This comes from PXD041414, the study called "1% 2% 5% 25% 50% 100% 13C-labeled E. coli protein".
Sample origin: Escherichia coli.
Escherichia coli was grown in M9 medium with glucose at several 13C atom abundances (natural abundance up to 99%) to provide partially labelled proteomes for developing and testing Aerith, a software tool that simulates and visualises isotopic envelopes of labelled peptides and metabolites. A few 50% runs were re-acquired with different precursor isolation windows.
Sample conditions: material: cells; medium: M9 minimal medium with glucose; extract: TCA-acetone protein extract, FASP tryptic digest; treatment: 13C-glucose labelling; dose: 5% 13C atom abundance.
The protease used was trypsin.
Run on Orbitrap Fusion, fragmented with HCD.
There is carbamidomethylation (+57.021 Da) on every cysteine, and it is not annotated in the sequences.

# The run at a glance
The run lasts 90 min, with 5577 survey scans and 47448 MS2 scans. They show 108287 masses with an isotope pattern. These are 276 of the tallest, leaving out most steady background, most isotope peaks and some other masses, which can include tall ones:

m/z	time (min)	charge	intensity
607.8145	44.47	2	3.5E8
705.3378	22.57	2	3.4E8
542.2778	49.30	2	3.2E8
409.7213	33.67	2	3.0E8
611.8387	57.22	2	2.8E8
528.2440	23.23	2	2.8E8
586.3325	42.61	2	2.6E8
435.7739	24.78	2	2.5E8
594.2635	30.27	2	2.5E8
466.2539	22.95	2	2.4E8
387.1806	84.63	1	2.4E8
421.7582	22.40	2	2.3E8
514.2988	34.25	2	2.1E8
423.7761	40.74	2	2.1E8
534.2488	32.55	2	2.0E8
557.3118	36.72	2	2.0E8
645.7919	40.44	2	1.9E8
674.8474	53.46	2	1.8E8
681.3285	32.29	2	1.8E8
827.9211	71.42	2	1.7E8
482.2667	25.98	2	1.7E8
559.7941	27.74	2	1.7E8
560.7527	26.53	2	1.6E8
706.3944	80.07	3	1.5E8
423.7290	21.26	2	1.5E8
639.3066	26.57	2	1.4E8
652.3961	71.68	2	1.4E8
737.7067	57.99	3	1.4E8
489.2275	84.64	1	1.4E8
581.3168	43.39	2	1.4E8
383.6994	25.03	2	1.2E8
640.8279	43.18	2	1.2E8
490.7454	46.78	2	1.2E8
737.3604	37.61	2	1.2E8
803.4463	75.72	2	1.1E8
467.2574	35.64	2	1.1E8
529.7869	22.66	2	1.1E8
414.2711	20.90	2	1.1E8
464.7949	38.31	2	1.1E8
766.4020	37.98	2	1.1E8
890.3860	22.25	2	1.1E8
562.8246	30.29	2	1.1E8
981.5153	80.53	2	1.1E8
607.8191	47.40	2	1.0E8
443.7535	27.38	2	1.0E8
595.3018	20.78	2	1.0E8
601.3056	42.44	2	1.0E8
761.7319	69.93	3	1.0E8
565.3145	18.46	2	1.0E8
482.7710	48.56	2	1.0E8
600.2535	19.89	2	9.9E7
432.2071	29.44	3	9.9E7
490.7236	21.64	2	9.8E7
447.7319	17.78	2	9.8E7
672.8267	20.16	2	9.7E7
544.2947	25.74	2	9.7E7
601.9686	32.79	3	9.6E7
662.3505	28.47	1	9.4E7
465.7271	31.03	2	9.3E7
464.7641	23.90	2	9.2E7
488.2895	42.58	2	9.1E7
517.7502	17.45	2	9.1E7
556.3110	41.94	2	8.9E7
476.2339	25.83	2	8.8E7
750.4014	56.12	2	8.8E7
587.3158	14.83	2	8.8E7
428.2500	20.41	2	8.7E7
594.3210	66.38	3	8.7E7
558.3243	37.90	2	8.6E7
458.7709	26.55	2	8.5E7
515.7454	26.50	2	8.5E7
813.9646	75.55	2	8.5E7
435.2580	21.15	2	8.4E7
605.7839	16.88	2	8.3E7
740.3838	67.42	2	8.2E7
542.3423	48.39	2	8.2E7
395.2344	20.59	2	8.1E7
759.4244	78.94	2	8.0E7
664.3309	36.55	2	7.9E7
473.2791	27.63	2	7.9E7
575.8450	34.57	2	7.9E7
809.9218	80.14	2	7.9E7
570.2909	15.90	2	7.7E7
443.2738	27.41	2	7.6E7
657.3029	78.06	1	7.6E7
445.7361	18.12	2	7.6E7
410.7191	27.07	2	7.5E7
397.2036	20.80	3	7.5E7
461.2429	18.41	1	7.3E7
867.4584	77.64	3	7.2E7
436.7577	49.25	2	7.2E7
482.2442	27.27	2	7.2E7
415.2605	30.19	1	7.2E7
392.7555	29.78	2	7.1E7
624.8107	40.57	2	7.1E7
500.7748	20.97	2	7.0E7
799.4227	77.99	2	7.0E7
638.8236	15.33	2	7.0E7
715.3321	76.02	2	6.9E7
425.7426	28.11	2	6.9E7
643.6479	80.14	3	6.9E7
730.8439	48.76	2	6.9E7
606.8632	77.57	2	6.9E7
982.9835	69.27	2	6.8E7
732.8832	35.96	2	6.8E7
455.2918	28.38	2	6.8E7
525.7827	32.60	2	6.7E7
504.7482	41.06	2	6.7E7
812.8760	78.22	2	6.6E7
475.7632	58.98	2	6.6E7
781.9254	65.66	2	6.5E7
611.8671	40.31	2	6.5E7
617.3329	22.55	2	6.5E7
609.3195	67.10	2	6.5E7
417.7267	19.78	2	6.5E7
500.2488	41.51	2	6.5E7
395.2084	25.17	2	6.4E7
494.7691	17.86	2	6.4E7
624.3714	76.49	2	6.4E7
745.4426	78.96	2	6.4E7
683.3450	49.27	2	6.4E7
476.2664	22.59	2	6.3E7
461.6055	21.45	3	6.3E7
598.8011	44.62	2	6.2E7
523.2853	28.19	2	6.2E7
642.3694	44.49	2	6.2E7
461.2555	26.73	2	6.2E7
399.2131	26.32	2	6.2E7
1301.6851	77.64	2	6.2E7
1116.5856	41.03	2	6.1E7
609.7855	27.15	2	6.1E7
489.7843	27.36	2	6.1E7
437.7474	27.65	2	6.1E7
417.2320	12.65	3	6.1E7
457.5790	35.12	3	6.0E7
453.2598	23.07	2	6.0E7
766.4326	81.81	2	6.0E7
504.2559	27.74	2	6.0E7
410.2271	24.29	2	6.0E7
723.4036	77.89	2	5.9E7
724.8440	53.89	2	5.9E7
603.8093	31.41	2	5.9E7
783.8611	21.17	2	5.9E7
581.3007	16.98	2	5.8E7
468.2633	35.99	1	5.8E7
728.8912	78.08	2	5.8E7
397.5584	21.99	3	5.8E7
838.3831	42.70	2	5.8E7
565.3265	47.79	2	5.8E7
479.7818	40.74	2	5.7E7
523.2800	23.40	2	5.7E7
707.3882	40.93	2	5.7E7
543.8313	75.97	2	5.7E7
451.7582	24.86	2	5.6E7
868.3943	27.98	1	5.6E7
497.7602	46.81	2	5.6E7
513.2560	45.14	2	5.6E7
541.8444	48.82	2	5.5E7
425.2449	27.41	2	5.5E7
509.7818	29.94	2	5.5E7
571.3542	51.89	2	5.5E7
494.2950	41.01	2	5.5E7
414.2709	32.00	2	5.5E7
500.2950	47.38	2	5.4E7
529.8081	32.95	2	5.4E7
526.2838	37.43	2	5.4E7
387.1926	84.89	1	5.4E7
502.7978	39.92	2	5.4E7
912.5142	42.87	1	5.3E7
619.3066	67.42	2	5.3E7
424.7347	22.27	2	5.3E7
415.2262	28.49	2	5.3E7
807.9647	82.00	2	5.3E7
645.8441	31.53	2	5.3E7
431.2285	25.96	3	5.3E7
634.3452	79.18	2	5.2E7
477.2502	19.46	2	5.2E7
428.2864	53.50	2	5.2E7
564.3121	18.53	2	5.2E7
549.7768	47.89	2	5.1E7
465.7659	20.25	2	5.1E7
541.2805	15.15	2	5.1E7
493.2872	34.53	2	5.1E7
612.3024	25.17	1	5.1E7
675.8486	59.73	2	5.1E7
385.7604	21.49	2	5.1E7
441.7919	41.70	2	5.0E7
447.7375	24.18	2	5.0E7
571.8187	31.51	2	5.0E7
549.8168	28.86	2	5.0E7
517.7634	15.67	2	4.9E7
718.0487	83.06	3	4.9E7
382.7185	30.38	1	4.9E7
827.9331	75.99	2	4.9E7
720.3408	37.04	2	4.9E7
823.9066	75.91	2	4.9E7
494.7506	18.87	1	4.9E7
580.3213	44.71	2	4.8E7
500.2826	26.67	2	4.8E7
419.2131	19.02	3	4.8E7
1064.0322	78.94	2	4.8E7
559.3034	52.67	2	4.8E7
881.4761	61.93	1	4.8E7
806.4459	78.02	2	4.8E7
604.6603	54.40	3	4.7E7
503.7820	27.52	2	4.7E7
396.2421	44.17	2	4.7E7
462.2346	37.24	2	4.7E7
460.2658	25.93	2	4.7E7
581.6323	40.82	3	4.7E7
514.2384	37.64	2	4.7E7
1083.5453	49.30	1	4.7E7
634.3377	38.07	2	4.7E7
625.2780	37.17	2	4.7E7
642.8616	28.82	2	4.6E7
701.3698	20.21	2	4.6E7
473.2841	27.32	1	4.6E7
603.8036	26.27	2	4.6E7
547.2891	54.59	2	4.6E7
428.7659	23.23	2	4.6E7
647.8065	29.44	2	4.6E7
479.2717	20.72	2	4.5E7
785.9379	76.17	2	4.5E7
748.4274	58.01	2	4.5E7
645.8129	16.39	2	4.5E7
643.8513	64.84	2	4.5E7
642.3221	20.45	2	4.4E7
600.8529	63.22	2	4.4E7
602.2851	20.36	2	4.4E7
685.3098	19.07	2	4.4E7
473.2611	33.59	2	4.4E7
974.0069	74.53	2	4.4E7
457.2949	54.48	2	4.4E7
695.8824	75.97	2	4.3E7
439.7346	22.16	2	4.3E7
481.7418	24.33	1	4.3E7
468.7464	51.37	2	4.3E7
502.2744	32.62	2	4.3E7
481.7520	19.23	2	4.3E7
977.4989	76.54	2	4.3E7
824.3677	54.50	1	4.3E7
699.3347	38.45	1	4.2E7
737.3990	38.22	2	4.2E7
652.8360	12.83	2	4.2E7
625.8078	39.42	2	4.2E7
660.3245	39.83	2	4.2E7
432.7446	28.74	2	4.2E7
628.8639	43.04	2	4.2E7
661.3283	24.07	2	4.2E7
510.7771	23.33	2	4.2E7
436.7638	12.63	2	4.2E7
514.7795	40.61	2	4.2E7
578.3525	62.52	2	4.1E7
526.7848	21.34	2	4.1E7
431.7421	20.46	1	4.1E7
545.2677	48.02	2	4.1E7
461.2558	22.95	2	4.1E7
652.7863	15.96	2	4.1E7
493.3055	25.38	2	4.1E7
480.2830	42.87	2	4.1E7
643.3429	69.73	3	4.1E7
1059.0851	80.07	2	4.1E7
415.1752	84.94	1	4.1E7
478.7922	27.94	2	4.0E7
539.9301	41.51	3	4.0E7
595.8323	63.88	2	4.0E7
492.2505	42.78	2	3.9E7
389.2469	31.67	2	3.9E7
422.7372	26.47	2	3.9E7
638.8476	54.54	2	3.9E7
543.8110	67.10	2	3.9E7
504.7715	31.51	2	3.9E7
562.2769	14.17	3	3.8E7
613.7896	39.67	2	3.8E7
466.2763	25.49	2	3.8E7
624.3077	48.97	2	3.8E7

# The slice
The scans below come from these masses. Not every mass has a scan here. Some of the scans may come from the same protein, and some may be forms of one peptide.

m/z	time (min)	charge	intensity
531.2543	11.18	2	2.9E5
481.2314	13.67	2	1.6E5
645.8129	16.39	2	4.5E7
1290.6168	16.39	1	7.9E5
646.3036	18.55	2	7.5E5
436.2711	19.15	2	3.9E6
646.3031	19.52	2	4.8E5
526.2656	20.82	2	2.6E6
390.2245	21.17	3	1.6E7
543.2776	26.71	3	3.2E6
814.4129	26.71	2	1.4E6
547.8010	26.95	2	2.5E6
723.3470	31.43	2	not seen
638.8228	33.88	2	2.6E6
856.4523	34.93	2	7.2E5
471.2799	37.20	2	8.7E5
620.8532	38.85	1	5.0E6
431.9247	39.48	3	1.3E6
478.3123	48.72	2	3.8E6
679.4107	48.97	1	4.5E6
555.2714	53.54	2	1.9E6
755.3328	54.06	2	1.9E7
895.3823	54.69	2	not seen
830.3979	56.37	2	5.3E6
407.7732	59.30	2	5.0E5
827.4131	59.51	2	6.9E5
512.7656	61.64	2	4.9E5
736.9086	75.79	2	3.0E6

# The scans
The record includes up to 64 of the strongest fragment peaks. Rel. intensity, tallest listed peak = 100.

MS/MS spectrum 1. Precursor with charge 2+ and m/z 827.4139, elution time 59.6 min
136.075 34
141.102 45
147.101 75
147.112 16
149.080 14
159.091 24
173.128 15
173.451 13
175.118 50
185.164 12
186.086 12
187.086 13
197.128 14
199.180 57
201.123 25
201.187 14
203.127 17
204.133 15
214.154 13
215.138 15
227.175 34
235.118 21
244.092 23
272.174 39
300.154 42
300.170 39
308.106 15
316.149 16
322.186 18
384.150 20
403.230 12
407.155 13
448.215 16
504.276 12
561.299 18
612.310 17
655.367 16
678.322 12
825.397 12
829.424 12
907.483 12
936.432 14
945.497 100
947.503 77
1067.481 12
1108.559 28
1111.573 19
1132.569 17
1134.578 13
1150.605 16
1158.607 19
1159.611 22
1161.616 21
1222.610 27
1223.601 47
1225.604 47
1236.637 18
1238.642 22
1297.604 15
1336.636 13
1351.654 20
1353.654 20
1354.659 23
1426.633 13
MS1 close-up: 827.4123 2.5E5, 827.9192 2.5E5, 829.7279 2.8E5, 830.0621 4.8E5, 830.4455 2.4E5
Top candidate: LWQDYPTSVLASDR with an M+3 precursor
Certainty: confident
Protein: Constitutive ornithine decarboxylase (speC, P21169)
Interpreted peaks: 136.075 imm(Y), 159.091 imm(W), 175.118 y1, 272.174 a2, 300.170 b2, 407.155 int(QDY), 448.215 y4, 561.299 y5, 612.310 y11^2+, 945.497 y9, 1108.559 y10, 1223.601 y11, 1351.654 y12

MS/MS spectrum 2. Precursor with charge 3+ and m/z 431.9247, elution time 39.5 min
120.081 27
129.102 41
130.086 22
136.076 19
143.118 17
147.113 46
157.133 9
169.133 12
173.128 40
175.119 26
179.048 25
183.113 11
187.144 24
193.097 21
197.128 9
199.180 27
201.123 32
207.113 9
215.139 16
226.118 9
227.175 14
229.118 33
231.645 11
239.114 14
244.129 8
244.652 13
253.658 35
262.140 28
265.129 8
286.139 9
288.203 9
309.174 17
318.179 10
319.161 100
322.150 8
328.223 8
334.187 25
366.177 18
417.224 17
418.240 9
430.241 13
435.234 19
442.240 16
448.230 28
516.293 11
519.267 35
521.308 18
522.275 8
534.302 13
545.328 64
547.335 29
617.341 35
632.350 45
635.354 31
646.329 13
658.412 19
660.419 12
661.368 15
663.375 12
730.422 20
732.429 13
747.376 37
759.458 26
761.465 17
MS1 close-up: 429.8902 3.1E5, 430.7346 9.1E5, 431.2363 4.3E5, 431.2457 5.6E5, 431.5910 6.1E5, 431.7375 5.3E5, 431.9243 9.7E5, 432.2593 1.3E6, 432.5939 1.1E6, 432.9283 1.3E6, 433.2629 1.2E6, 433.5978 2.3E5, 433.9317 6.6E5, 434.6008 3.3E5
Top candidate: not identified

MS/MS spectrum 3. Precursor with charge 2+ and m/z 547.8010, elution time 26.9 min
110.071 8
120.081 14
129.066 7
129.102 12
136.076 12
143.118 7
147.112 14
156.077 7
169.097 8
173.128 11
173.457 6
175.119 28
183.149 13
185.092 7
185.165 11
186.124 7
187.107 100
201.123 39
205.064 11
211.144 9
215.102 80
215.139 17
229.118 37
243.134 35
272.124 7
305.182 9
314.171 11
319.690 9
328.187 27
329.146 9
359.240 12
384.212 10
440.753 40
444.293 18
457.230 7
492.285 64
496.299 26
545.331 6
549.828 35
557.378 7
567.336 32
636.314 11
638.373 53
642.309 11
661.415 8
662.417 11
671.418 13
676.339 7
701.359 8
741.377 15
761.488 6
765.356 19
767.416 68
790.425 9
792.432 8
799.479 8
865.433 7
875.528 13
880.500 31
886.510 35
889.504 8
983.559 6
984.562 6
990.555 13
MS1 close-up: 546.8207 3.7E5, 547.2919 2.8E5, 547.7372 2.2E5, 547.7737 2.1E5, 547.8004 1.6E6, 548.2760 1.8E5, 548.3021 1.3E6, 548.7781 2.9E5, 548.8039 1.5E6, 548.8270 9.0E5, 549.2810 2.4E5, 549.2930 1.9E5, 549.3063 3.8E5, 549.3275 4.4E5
Top candidate: DVIEAAHALR
Certainty: confident
Protein: 1-phosphofructokinase (fruK, P0AEX1)
Interpreted peaks: 110.071 imm(H), 175.119 y1, 187.107 a2, 215.102 b2, 215.139 int(IE-CO), 243.134 int(IE), 272.124 int(EAA), 314.171 int(IEA), 319.690 y6^2+, 328.187 b3, 359.240 y3, 384.212 y7^2+, 440.753 y8^2+, 457.230 b4, 496.299 y4, 567.336 y5, 638.373 y6, 767.416 y7, 880.500 y8

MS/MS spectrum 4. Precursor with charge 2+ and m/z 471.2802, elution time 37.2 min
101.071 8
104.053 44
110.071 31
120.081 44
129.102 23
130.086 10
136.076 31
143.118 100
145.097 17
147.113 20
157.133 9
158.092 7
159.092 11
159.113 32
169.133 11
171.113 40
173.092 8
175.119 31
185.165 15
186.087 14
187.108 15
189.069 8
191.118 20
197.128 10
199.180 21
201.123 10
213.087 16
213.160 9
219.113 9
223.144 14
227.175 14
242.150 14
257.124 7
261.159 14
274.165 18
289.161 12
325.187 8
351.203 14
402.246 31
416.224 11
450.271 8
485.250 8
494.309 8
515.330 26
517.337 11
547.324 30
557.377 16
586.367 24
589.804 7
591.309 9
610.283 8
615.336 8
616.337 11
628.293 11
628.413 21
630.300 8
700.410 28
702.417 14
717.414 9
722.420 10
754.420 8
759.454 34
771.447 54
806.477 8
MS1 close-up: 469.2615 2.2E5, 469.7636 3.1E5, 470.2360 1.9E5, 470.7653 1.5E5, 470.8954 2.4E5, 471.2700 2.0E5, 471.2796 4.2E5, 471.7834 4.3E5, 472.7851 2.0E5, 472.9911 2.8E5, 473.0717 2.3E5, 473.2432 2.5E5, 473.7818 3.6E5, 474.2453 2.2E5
Top candidate: GIANALLNR
Certainty: confident
Protein: Acetyltransferase YpeA (ypeA, P63421)
Interpreted peaks: 143.118 a2, 158.092 y1-NH3, 171.113 b2, 175.119 y1, 242.150 b3, 257.124 int(ANA), 289.161 y2, 402.246 y3, 515.330 y4, 586.367 y5, 700.410 y6, 754.420 y7-NH3, 771.447 y7

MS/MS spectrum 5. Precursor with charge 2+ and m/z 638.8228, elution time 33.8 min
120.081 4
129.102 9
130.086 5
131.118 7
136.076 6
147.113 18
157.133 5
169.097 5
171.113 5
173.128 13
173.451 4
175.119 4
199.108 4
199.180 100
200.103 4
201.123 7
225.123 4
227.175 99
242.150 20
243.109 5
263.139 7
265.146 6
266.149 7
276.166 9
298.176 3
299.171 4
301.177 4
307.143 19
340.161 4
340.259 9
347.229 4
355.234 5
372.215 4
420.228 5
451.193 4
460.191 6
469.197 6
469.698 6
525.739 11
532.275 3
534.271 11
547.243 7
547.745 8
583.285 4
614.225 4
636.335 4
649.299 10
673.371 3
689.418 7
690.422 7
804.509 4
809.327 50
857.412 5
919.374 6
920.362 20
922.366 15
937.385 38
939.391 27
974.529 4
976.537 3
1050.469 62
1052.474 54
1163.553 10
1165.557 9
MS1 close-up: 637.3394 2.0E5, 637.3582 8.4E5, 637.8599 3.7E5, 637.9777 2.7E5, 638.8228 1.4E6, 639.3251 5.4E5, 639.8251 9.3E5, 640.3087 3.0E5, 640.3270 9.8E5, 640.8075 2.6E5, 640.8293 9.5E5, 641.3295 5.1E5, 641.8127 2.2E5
Top candidate: ILLQCDNLCK
Certainty: confident
Protein: Lipoprotein-releasing system ATP-binding protein LolD (lolD, Q8X8E3)
Interpreted peaks: 129.102 y1-H2O, 130.086 y1-NH3, 147.113 y1, 199.180 a2, 227.175 b2, 242.150 int(LQ), 307.143 y2, 340.259 b3, 355.234 int(LLQ), 420.228 y3, 460.191 y7-H2O^2+, 469.197 y7^2+, 469.698 y7^2+ isotope, 525.739 y8^2+, 534.271 y4, 649.299 y5, 809.327 y6, 857.412 b7, 919.374 y7-H2O, 920.362 y7-NH3, 937.385 y7, 1050.469 y8, 1163.553 y9

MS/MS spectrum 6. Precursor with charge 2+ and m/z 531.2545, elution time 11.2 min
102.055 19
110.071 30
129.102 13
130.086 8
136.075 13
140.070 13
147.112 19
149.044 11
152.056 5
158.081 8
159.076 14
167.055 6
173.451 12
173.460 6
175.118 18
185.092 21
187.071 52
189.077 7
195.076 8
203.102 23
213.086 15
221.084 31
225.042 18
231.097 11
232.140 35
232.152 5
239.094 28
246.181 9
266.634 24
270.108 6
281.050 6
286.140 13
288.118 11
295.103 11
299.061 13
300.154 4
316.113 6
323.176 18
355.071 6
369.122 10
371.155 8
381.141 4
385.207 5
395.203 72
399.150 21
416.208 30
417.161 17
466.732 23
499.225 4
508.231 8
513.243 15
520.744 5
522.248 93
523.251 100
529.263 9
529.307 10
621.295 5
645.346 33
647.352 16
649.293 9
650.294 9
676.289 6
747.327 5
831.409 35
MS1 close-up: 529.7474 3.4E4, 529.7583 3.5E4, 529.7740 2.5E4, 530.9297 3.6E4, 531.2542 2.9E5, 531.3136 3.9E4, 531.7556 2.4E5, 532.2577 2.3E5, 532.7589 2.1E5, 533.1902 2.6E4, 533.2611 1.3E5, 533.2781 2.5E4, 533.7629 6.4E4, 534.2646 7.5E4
Top candidate: ETGEIHYGR
Certainty: confident
Protein: 2,3,4,5-tetrahydropyridine-2,6-dicarboxylate N-succinyltransferase (dapD, P0A9D8)
Interpreted peaks: 102.055 a1, 110.071 imm(H), 136.075 imm(Y), 159.076 int(TG), 175.118 y1, 187.071 int(GE), 203.102 a2, 213.086 b2-H2O, 231.097 b2, 232.140 y2, 266.634 y4^2+, 270.108 b3-H2O, 288.118 b3, 300.154 int(GEI), 323.176 y5^2+, 395.203 y3, 399.150 b4-H2O, 416.208 y7^2+, 417.161 b4, 466.732 y8^2+, 522.248 prec-H2O^2+, 645.346 y5, 649.293 b6-H2O, 831.409 y7

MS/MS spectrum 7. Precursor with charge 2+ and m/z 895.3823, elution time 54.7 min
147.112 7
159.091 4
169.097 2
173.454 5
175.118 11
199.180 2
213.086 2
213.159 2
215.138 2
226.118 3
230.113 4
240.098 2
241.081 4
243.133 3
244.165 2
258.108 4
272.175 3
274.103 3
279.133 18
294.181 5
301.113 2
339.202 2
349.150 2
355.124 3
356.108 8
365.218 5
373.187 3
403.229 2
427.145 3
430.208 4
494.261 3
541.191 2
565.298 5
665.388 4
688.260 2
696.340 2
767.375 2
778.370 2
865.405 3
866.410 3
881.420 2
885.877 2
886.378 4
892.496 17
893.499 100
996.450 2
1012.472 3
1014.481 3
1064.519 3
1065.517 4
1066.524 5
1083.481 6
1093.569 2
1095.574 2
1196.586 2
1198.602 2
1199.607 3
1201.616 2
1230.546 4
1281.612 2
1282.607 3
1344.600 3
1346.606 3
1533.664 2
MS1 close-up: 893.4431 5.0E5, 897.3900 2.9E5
Top candidate: no confident match

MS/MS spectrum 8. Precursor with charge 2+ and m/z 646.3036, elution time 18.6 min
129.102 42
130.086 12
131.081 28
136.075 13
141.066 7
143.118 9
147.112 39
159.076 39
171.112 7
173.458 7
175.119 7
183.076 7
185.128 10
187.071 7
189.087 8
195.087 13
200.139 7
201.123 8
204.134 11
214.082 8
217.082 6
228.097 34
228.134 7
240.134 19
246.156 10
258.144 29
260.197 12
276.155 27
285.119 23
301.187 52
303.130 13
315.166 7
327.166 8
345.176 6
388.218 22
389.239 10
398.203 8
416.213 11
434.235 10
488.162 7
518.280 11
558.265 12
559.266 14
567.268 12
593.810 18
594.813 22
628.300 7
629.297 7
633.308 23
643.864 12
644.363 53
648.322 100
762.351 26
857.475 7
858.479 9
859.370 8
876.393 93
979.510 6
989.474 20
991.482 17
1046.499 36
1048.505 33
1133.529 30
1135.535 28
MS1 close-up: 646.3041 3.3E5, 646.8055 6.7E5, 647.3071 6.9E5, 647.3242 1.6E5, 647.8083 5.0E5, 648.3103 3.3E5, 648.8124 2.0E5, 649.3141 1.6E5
Top candidate: ASSGLNEDEIQ[Deamidated]K
Certainty: confident
Protein: Chaperone protein DnaK (dnaK, P0A6Z0)
Interpreted peaks: 129.102 y1-H2O, 130.086 y1-NH3, 131.081 a2, 141.066 b2-H2O, 143.118 int(GL-CO), 147.112 y1, 159.076 b2, 171.112 int(GL), 200.139 int(LN-CO), 228.097 b3-H2O, 228.134 int(LN), 258.144 y2-H2O, 276.155 y2, 285.119 b4-H2O, 303.130 b4, 345.176 int(SSGL), 388.218 a5, 389.239 y3, 398.203 b5-H2O, 416.213 b5, 488.162 int(NEDE), 518.280 y4, 558.265 y10-H2O^2+, 567.268 y10^2+, 633.308 y5, 762.351 y6, 859.370 y7-NH3, 876.393 y7, 989.474 y8, 1046.499 y9, 1133.529 y10

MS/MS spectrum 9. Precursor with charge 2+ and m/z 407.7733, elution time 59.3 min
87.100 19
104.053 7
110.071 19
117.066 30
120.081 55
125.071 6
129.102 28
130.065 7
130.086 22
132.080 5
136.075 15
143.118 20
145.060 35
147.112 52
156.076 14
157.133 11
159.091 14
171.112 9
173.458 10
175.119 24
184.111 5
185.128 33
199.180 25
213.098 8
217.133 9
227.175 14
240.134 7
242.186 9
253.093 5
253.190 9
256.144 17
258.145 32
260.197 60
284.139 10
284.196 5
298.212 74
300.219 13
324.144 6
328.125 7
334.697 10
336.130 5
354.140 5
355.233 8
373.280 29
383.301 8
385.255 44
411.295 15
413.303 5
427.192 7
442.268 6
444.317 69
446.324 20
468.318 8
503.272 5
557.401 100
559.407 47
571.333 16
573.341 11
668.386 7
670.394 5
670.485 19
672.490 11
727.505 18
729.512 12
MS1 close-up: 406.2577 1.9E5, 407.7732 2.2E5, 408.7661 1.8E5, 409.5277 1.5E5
Top candidate: SGILALLK
Certainty: confident
Protein: Constitutive ornithine decarboxylase (speC, P21169)
Interpreted peaks: 117.066 a2, 129.102 y1-H2O, 130.086 y1-NH3, 145.060 b2, 147.112 y1, 240.134 b3-H2O, 242.186 y2-H2O, 258.145 b3, 260.197 y2, 284.196 int(GIL), 298.212 int(ILA), 355.233 int(GILA), 373.280 y3, 411.295 int(ILAL), 442.268 b5, 444.317 y4, 557.401 y5, 670.485 y6, 727.505 y7

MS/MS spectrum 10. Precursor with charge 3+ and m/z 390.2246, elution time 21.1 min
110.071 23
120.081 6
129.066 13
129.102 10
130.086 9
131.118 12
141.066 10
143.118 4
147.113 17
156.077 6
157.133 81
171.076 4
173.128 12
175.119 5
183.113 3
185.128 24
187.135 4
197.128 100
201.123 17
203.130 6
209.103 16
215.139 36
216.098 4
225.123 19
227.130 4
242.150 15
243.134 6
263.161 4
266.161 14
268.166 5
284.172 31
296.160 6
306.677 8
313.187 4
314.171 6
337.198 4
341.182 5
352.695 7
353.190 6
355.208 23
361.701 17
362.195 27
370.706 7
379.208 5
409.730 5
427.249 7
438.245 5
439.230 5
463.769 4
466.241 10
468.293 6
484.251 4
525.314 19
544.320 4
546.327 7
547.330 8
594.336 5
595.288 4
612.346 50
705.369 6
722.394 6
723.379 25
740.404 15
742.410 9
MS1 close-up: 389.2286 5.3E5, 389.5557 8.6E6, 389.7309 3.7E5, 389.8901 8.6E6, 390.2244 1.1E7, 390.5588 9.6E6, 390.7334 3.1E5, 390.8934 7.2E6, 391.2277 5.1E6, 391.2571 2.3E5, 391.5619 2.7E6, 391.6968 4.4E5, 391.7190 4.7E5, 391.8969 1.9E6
Top candidate: no reliable match

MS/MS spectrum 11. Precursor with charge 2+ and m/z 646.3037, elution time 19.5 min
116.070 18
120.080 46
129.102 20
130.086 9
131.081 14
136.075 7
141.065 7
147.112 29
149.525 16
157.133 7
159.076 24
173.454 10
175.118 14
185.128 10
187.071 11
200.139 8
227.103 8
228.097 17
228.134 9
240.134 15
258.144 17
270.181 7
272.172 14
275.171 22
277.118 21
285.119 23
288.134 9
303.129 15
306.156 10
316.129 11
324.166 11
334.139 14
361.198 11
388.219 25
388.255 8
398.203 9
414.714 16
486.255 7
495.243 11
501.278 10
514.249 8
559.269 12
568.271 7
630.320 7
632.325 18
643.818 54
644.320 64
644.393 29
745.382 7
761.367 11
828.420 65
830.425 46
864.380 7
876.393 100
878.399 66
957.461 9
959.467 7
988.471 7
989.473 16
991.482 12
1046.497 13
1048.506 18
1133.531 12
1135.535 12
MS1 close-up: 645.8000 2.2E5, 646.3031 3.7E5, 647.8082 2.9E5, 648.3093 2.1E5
Same precursor as scan 8. A modification may sit on another residue here, which would move the fragments between the two sites. The peaks in common include scan 8's b2, b4, y1, y7, y8, y9 and y10.
Top candidate: ASSGLN[Deamidated]EDEIQK
Certainty: confident
Protein: Chaperone protein DnaK (dnaK, P0A6Z0)
Interpreted peaks: 129.102 y1-H2O, 130.086 y1-NH3, 131.081 a2, 141.065 b2-H2O, 147.112 y1, 159.076 b2, 228.097 b3-H2O, 258.144 y2-NH3, 275.171 y2, 285.119 b4-H2O, 303.129 b4, 388.255 y3, 398.203 b5-H2O, 495.243 y8^2+, 632.325 y5, 761.367 y6, 876.393 y7, 989.473 y8, 1046.497 y9, 1133.531 y10

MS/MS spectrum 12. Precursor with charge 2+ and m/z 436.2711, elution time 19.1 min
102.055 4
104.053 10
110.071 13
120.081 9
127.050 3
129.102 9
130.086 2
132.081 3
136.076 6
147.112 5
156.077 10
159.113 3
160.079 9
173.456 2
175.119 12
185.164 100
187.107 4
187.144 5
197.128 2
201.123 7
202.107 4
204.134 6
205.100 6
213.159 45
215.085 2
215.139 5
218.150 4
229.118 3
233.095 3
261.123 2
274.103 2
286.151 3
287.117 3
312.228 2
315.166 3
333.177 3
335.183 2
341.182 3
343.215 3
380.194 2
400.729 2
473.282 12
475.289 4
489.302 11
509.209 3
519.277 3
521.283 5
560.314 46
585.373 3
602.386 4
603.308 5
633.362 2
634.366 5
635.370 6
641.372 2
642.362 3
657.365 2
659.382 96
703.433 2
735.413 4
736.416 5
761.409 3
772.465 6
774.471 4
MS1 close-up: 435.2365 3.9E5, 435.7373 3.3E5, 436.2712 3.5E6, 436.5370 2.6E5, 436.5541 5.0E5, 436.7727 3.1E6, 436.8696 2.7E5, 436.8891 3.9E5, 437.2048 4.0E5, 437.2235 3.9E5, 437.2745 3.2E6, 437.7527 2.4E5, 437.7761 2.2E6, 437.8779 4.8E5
Top candidate: VIVSGLQR
Certainty: confident
Protein: Multidrug resistance protein MdtE (mdtE, P37636)
Interpreted peaks: 159.113 int(VS-CO), 175.119 y1, 185.164 a2, 187.107 int(VS), 213.159 b2, 286.151 y2-NH3, 312.228 b3, 473.282 y4, 560.314 y5, 641.372 y6-H2O, 642.362 y6-NH3, 659.382 y6, 772.465 y7

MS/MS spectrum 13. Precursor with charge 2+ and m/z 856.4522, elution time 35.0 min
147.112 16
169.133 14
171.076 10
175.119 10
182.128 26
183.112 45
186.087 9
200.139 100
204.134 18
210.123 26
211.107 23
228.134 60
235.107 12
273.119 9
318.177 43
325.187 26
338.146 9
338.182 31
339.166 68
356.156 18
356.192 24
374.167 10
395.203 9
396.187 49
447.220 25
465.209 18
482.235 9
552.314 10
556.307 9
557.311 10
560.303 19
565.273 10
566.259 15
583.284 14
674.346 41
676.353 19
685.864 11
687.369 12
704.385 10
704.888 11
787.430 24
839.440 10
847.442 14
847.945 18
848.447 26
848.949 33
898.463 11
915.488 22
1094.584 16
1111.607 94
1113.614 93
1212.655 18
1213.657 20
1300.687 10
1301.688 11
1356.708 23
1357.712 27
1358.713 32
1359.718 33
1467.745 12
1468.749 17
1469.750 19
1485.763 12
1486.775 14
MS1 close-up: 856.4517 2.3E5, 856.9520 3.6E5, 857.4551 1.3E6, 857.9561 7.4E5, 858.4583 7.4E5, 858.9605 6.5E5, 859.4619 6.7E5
Top candidate: QVQGSTPVQLNLENGK
Certainty: confident
Protein: Multidrug resistance protein MdtE (mdtE, P37636)
Interpreted peaks: 147.112 y1, 186.087 int(QG), 200.139 a2, 204.134 y2, 210.123 b2-H2O, 211.107 b2-NH3, 228.134 b2, 273.119 int(QGS), 318.177 y3, 325.187 int(PVQ), 338.182 b3-H2O, 339.166 b3-NH3, 356.192 b3, 374.167 int(QGST), 395.203 b4-H2O, 396.187 b4-NH3, 447.220 y4, 482.235 b5-H2O, 552.314 int(PVQLN), 556.307 y10^2+, 560.303 y5, 583.284 b6-H2O, 674.346 y6, 787.430 y7, 847.442 prec-H2O^2+, 847.945 prec-NH3^2+, 848.447 prec-NH3^2+ isotope, 848.949 prec-NH3^2+ 2nd isotope, 898.463 y8-NH3, 915.488 y8, 1094.584 y10-NH3, 1111.607 y10, 1212.655 y11, 1213.657 y11 isotope, 1356.708 y13, 1357.712 y13 isotope, 1358.713 y13 2nd isotope, 1359.718 y13 3rd isotope, 1467.745 y14-NH3, 1468.749 y14-NH3 isotope, 1469.750 y14-NH3 2nd isotope

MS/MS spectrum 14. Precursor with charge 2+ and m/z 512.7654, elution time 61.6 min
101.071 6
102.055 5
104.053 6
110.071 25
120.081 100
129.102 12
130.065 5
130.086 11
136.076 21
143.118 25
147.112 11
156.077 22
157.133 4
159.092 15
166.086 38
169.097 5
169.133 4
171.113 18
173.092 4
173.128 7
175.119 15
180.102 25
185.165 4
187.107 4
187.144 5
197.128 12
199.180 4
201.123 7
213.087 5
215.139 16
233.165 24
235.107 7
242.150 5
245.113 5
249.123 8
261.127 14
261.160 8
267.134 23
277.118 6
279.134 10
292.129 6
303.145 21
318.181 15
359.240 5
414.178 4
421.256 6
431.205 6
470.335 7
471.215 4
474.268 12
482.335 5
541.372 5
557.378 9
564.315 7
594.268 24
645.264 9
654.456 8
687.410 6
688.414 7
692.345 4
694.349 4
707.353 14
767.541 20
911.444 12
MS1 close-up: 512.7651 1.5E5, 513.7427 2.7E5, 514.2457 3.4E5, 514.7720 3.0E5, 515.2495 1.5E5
Top candidate: LGFIYQFH
Certainty: confident
Protein: Lipoprotein-releasing system ATP-binding protein LolD (lolD, Q8X8E3)
Interpreted peaks: 101.071 imm(Q), 110.071 imm(H), 120.081 imm(F), 136.076 imm(Y), 143.118 a2, 156.077 y1, 171.113 b2, 303.145 y2, 318.181 b3, 414.178 y3-NH3, 431.205 y3, 594.268 y4, 707.353 y5, 911.444 y7

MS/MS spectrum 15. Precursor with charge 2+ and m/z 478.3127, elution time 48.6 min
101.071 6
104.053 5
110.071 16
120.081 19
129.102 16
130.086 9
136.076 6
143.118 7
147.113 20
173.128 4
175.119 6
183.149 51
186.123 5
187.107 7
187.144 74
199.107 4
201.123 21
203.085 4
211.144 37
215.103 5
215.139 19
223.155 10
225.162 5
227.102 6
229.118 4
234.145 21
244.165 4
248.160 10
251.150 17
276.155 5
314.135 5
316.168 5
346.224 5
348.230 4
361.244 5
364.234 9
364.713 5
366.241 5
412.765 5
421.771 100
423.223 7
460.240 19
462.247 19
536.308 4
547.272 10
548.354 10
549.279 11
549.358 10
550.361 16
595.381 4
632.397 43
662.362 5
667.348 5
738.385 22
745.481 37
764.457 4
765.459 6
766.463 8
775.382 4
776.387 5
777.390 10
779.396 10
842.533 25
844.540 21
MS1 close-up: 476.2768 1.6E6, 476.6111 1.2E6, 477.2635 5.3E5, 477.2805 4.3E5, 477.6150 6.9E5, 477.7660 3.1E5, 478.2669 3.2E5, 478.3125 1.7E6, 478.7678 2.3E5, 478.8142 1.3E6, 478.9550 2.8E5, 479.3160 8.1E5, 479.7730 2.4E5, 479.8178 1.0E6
Top candidate: IPLGTLLTK
Certainty: confident
Protein: Inner membrane metabolite transport protein YhjE (yhjE, P37643)
Interpreted peaks: 129.102 y1-H2O, 130.086 y1-NH3, 147.113 y1, 183.149 a2, 187.144 int(TL-CO), 211.144 b2, 215.139 int(TL), 248.160 y2, 361.244 y3, 412.765 y8-H2O^2+, 421.771 y8^2+, 595.381 b6, 632.397 y6, 745.481 y7, 842.533 y8

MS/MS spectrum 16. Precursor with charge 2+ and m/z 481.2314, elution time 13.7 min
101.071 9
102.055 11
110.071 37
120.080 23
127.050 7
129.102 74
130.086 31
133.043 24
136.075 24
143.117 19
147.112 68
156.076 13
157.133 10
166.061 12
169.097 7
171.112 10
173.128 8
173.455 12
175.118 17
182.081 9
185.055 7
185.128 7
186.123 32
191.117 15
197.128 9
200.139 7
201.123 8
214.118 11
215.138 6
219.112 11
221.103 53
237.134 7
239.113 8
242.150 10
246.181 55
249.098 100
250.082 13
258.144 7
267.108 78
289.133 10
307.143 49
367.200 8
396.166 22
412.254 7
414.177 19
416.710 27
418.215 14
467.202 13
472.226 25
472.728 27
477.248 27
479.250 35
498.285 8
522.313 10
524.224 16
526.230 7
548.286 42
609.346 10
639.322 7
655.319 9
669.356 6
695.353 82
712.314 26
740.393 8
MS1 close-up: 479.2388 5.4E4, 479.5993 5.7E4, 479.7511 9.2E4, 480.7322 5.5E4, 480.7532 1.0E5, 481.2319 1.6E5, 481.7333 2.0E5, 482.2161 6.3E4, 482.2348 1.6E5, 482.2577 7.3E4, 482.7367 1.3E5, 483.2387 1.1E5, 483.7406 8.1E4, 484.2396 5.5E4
Top candidate: EHFAGLCK
Certainty: confident
Protein: Histidine--tRNA ligase (hisS, P60908)
Interpreted peaks: 102.055 a1, 110.071 imm(H), 120.080 imm(F), 129.102 y1-H2O, 130.086 y1-NH3, 133.043 imm(C(cam)), 143.117 int(GL-CO), 147.112 y1, 171.112 int(GL), 191.117 int(FA-CO), 219.112 int(FA), 239.113 a2, 242.150 int(AGL), 249.098 b2-H2O, 267.108 b2, 289.133 y2-H2O, 307.143 y2, 396.166 b3-H2O, 414.177 b3, 416.710 y7^2+, 467.202 b4-H2O, 472.226 prec-H2O^2+, 472.728 prec-H2O^2+ isotope, 477.248 y4, 524.224 b5-H2O, 548.286 y5, 655.319 b6, 695.353 y6

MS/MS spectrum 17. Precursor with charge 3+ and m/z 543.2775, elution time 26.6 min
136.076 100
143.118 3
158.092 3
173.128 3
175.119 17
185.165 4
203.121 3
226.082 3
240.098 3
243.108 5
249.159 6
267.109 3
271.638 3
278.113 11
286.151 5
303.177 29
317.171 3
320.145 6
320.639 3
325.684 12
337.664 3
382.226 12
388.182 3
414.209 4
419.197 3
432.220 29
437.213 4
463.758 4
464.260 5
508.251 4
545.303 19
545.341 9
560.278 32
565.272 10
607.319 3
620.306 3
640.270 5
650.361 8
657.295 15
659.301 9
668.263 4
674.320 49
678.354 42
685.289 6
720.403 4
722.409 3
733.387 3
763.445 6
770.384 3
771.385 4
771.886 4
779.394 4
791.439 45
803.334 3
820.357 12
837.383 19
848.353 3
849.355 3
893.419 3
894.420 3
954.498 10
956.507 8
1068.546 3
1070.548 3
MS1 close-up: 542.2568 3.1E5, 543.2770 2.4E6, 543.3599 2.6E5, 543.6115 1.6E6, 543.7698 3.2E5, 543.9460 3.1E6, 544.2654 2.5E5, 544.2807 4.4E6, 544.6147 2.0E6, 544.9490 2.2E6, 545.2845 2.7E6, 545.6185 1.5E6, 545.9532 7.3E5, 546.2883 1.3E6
Top candidate: AGIEHGLLYNQEQR
Certainty: confident
Protein: Histidine--tRNA ligase (hisS, P60908)
Interpreted peaks: 136.076 imm(Y), 158.092 y1-NH3, 175.119 y1, 243.108 int(NQ), 267.109 int(EH), 271.638 y4-H2O^2+, 278.113 int(YN), 286.151 y2-NH3, 303.177 y2, 337.664 y5^2+, 414.209 y3-H2O, 419.197 y6^2+, 432.220 y3, 437.213 int(GIEH), 508.251 b5, 560.278 y4, 565.272 b6, 650.361 a7, 657.295 y5-NH3, 674.320 y5, 678.354 b7, 763.445 a8, 770.384 y13-NH3^2+, 791.439 b8, 820.357 y6-NH3, 837.383 y6, 954.498 b9, 1068.546 b10

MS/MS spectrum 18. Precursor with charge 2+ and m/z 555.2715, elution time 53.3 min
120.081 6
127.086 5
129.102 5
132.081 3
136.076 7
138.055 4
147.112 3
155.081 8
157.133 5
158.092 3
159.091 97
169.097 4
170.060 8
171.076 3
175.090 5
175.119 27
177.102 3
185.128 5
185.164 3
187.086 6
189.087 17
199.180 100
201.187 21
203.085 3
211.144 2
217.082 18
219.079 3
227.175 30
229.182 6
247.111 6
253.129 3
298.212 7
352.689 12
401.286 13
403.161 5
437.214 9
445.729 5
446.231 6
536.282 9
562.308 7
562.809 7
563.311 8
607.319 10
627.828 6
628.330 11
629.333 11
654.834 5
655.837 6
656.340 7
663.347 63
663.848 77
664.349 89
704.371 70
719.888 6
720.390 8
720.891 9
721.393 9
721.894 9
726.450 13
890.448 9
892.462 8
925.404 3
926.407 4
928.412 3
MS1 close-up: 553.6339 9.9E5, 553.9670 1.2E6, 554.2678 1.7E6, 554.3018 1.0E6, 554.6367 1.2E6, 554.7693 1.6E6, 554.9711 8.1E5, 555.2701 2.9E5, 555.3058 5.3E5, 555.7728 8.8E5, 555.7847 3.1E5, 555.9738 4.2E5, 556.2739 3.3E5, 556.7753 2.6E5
Top candidate: no reliable match
Seems to contain ions of: SEWPAVFDR [z=2] - 175.119 y1, 217.082 b2, 403.161 b3, 437.214 y3, 536.282 y4, 607.319 y5, 704.371 y6, 890.448 y7

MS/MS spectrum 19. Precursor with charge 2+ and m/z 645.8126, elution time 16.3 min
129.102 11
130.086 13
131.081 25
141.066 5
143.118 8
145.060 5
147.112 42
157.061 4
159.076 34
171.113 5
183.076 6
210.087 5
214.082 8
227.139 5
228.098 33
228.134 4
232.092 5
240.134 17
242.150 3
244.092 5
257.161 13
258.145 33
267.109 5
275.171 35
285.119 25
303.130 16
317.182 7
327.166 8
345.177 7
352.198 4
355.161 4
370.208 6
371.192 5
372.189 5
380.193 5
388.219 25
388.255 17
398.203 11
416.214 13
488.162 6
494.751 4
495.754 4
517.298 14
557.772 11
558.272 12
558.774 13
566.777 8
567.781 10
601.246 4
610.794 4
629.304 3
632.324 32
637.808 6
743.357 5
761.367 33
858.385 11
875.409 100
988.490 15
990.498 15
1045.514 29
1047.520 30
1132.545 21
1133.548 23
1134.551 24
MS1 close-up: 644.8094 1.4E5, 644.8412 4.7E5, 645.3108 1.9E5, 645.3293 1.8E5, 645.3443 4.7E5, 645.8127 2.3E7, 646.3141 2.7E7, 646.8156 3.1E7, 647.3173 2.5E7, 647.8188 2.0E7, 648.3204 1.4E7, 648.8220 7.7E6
Compared with scan 8, this peptide measures about 0.98 Da lighter. Shared peaks include scan 8's b2, b4, b5 and y1. Shifted by that mass: that scan's y2 to 275.171, y3 to 388.255, y4 to 517.298, y5 to 632.324, y6 to 761.367.
Top candidate: ASSGLNEDEIQK
Certainty: confident
Protein: Chaperone protein DnaK (dnaK, P0A6Z0)
Interpreted peaks: 129.102 y1-H2O, 130.086 y1-NH3, 131.081 a2, 141.066 b2-H2O, 143.118 int(GL-CO), 145.060 int(SG), 147.112 y1, 159.076 b2, 171.113 int(GL), 214.082 int(SSG-H2O), 228.098 b3-H2O, 228.134 int(LN), 232.092 int(SSG), 242.150 int(IQ), 244.092 int(NE), 257.161 y2-H2O, 258.145 y2-NH3, 275.171 y2, 285.119 b4-H2O, 303.130 b4, 345.177 int(SSGL), 371.192 int(EIQ), 372.189 int(SGLN), 388.219 a5, 388.255 y3, 398.203 b5-H2O, 416.214 b5, 488.162 int(NEDE), 494.751 y8^2+, 517.298 y4, 557.772 y10-H2O^2+, 558.272 y10-H2O^2+ isotope, 558.774 y10-H2O^2+ 2nd isotope, 566.777 y10^2+, 632.324 y5, 743.357 y6-H2O, 761.367 y6, 858.385 y7-NH3, 875.409 y7, 988.490 y8, 1045.514 y9, 1132.545 y10, 1133.548 y10 isotope, 1134.551 y10 2nd isotope

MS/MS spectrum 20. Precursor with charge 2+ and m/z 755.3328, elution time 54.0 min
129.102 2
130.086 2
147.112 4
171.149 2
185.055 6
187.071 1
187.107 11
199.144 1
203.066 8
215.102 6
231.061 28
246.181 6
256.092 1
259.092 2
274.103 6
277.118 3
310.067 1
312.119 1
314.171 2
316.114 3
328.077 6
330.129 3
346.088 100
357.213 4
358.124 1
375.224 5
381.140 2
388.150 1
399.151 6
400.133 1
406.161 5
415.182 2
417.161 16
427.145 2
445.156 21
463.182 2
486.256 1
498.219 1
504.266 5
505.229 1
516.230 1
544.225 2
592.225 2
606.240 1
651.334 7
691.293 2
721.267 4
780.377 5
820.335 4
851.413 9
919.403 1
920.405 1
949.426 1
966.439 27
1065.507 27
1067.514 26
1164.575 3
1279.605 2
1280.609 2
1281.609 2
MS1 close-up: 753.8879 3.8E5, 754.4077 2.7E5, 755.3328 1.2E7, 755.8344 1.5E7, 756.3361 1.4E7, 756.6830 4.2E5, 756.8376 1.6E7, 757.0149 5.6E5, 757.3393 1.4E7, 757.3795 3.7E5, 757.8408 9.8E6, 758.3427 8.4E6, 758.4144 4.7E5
Top candidate: DDDVVDAEFEEVK
Certainty: confident
Protein: Chaperone protein DnaK (dnaK, P0A6Z0)
Interpreted peaks: 129.102 y1-H2O, 130.086 y1-NH3, 147.112 y1, 171.149 int(VV-CO), 187.071 int(DA), 187.107 int(DV-CO), 199.144 int(VV), 203.066 a2, 215.102 int(DV), 231.061 b2, 246.181 y2, 259.092 int(EE), 277.118 int(EF), 314.171 int(DVV), 316.114 int(DAE), 328.077 b3-H2O, 330.129 int(DDV), 346.088 b3, 357.213 y3-H2O, 375.224 y3, 388.150 int(EFE-H2O), 406.161 int(EFE), 415.182 int(VDAE), 417.161 a4, 427.145 b4-H2O, 445.156 b4, 463.182 int(DAEF), 486.256 y4-H2O, 504.266 y4, 505.229 int(FEEV), 516.230 a5, 544.225 b5, 651.334 y5, 780.377 y6, 851.413 y7, 966.439 y8, 1065.507 y9, 1164.575 y10, 1279.605 y11, 1280.609 y11 isotope, 1281.609 y11 2nd isotope

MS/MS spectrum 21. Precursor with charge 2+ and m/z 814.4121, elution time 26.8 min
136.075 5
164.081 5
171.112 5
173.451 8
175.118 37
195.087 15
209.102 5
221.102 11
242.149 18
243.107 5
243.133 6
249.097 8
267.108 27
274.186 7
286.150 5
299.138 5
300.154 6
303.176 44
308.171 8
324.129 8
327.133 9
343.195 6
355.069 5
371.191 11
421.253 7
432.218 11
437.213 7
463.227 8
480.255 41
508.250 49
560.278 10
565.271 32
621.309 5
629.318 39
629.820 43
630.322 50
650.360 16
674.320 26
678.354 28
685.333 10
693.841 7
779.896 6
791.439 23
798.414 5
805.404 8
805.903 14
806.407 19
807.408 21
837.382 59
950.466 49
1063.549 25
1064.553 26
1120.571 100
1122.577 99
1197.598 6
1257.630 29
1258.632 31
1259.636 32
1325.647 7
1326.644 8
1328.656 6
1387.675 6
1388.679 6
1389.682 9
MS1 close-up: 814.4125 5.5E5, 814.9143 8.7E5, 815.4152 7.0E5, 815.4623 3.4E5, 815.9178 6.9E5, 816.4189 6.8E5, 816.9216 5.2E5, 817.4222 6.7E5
Same neutral mass as scan 17, at another charge and at about the same time. Shared peaks include that scan's b7, b8, y1, y2, y3, y4, y5 and y6.
Top candidate: AGIEHGLLYNQEQR
Certainty: confident
Protein: Histidine--tRNA ligase (hisS, P60908)
Interpreted peaks: 136.075 imm(Y), 171.112 int(GI), 175.118 y1, 195.087 int(HG), 242.149 b3, 243.107 int(NQ), 243.133 int(IE), 249.097 int(EH-H2O), 267.108 int(EH), 286.150 y2-NH3, 300.154 int(GIE), 303.176 y2, 308.171 int(HGL), 324.129 int(EHG), 343.195 a4, 371.191 b4, 421.253 int(HGLL), 432.218 y3, 437.213 int(GIEH), 480.255 a5, 508.250 b5, 560.278 y4, 565.271 b6, 629.318 y10^2+, 629.820 y10^2+ isotope, 630.322 y10^2+ 2nd isotope, 650.360 a7, 674.320 y5, 678.354 b7, 685.333 y11-NH3^2+, 693.841 y11^2+, 791.439 b8, 805.404 prec-H2O^2+, 805.903 prec-NH3^2+, 806.407 prec-NH3^2+ isotope, 837.382 y6, 950.466 y7, 1063.549 y8, 1064.553 y8 isotope, 1120.571 y9, 1257.630 y10, 1258.632 y10 isotope, 1259.636 y10 2nd isotope, 1325.647 b12, 1326.644 b12 isotope

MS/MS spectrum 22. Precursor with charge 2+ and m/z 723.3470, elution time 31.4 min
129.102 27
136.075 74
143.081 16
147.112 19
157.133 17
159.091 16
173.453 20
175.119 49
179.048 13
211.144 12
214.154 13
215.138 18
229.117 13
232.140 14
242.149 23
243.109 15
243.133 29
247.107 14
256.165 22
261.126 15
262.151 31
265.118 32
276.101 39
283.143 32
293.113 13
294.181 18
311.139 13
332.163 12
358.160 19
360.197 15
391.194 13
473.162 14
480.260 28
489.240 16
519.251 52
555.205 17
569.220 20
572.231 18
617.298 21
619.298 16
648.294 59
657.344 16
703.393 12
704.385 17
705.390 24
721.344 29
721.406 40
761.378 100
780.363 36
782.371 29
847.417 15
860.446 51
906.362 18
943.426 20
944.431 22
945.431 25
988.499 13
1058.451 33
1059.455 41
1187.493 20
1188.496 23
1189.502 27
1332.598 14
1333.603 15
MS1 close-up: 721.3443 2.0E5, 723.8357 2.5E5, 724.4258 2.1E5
Top candidate: IN[Deamidated]DNQVIEGAESR
Certainty: confident
Protein: 2,3,4,5-tetrahydropyridine-2,6-dicarboxylate N-succinyltransferase (dapD, P0A9D8)
Interpreted peaks: 175.119 y1, 229.117 b2, 262.151 y2, 391.194 y3, 473.162 int(N[Deamidated]DNQ), 519.251 y5, 569.220 b5-NH3, 648.294 y6, 761.378 y7, 860.446 y8, 988.499 y9, 1332.598 y12, 1333.603 y12 isotope

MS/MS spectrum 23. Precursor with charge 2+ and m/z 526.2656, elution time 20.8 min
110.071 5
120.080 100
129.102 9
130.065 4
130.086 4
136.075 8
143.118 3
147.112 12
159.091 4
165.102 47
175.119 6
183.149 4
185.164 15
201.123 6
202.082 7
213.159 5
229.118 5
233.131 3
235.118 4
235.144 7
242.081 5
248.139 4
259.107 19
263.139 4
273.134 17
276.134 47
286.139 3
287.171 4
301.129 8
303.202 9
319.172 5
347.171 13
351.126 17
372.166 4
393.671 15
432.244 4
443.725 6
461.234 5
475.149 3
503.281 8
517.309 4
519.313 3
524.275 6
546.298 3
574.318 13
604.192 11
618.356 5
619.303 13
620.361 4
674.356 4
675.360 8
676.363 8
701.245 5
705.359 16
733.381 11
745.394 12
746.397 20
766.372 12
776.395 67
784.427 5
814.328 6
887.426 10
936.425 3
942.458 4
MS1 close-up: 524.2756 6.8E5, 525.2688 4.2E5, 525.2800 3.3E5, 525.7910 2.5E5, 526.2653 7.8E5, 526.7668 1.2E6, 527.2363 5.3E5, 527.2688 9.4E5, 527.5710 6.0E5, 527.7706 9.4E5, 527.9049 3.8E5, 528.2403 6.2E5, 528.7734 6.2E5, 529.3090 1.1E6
Top candidate: FQAMAAEGVK
Certainty: confident
Protein: FKBP-type 22 kDa peptidyl-prolyl cis-trans isomerase (fklB, P0A9L3)
Interpreted peaks: 120.080 imm(F), 129.102 y1-H2O, 130.086 y1-NH3, 147.112 y1, 248.139 a2, 259.107 b2-NH3, 276.134 b2, 286.139 int(EGV), 303.202 y3, 319.172 a3, 347.171 b3, 432.244 y4, 443.725 y9-H2O^2+, 503.281 y5, 574.318 y6, 705.359 y7, 776.395 y8, 887.426 y9-NH3

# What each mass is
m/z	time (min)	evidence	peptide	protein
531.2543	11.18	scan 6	ETGEIHYGR	dapD
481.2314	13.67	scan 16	EHFAGLCK	hisS
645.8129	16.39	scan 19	ASSGLNEDEIQK	dnaK
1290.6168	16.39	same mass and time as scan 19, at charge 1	ASSGLNEDEIQK	dnaK
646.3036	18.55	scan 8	ASSGLNEDEIQ[Deamidated]K	dnaK
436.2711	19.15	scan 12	VIVSGLQR	mdtE
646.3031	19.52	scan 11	ASSGLN[Deamidated]EDEIQK	dnaK
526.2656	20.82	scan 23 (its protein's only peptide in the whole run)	FQAMAAEGVK	fklB (rests on one peptide)
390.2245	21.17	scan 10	unassigned	-
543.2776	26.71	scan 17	AGIEHGLLYNQEQR	hisS
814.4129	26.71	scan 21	AGIEHGLLYNQEQR	hisS
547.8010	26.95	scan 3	DVIEAAHALR	fruK
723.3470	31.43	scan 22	IN[Deamidated]DNQVIEGAESR	dapD
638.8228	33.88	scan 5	ILLQCDNLCK	lolD
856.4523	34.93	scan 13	QVQGSTPVQLNLENGK	mdtE
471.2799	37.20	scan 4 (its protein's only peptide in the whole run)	GIANALLNR	ypeA (rests on one peptide)
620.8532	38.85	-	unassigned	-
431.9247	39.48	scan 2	unassigned	-
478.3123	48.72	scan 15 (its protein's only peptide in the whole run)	IPLGTLLTK	yhjE (rests on one peptide)
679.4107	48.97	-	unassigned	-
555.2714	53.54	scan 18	unassigned	-
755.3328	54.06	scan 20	DDDVVDAEFEEVK	dnaK
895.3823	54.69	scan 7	unassigned	-
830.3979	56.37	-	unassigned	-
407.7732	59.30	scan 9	SGILALLK	speC
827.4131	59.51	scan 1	LWQDYPTSVLASDR with an M+3 precursor	speC
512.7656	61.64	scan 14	LGFIYQFH	lolD
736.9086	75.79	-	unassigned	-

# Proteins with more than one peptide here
- Scans 1 and 9: 2 peptides of Constitutive ornithine decarboxylase (speC, P21169). These scans cover residues 45-52 and 446-459 of its 711 residues.
- Scans 5 and 14: 2 peptides of Lipoprotein-releasing system ATP-binding protein LolD (lolD, Q8X8E3). These scans cover residues 4-13 and 89-96 of its 233 residues.
- Scans 6 and 22: 2 peptides of 2,3,4,5-tetrahydropyridine-2,6-dicarboxylate N-succinyltransferase (dapD, P0A9D8). These scans cover residues 69-81 and 218-226 of its 274 residues.
- Scans 8, 11, 19 and 20: 2 peptides of Chaperone protein DnaK (dnaK, P0A6Z0). These scans cover residues 503-514 and 623-635 of its 638 residues.
- Scans 12 and 13: 2 peptides of Multidrug resistance protein MdtE (mdtE, P37636). These scans cover residues 233-248 and 355-362 of its 385 residues.
- Scans 16, 17 and 21: 2 peptides of Histidine--tRNA ligase (hisS, P60908). These scans cover residues 91-104 and 235-242 of its 424 residues.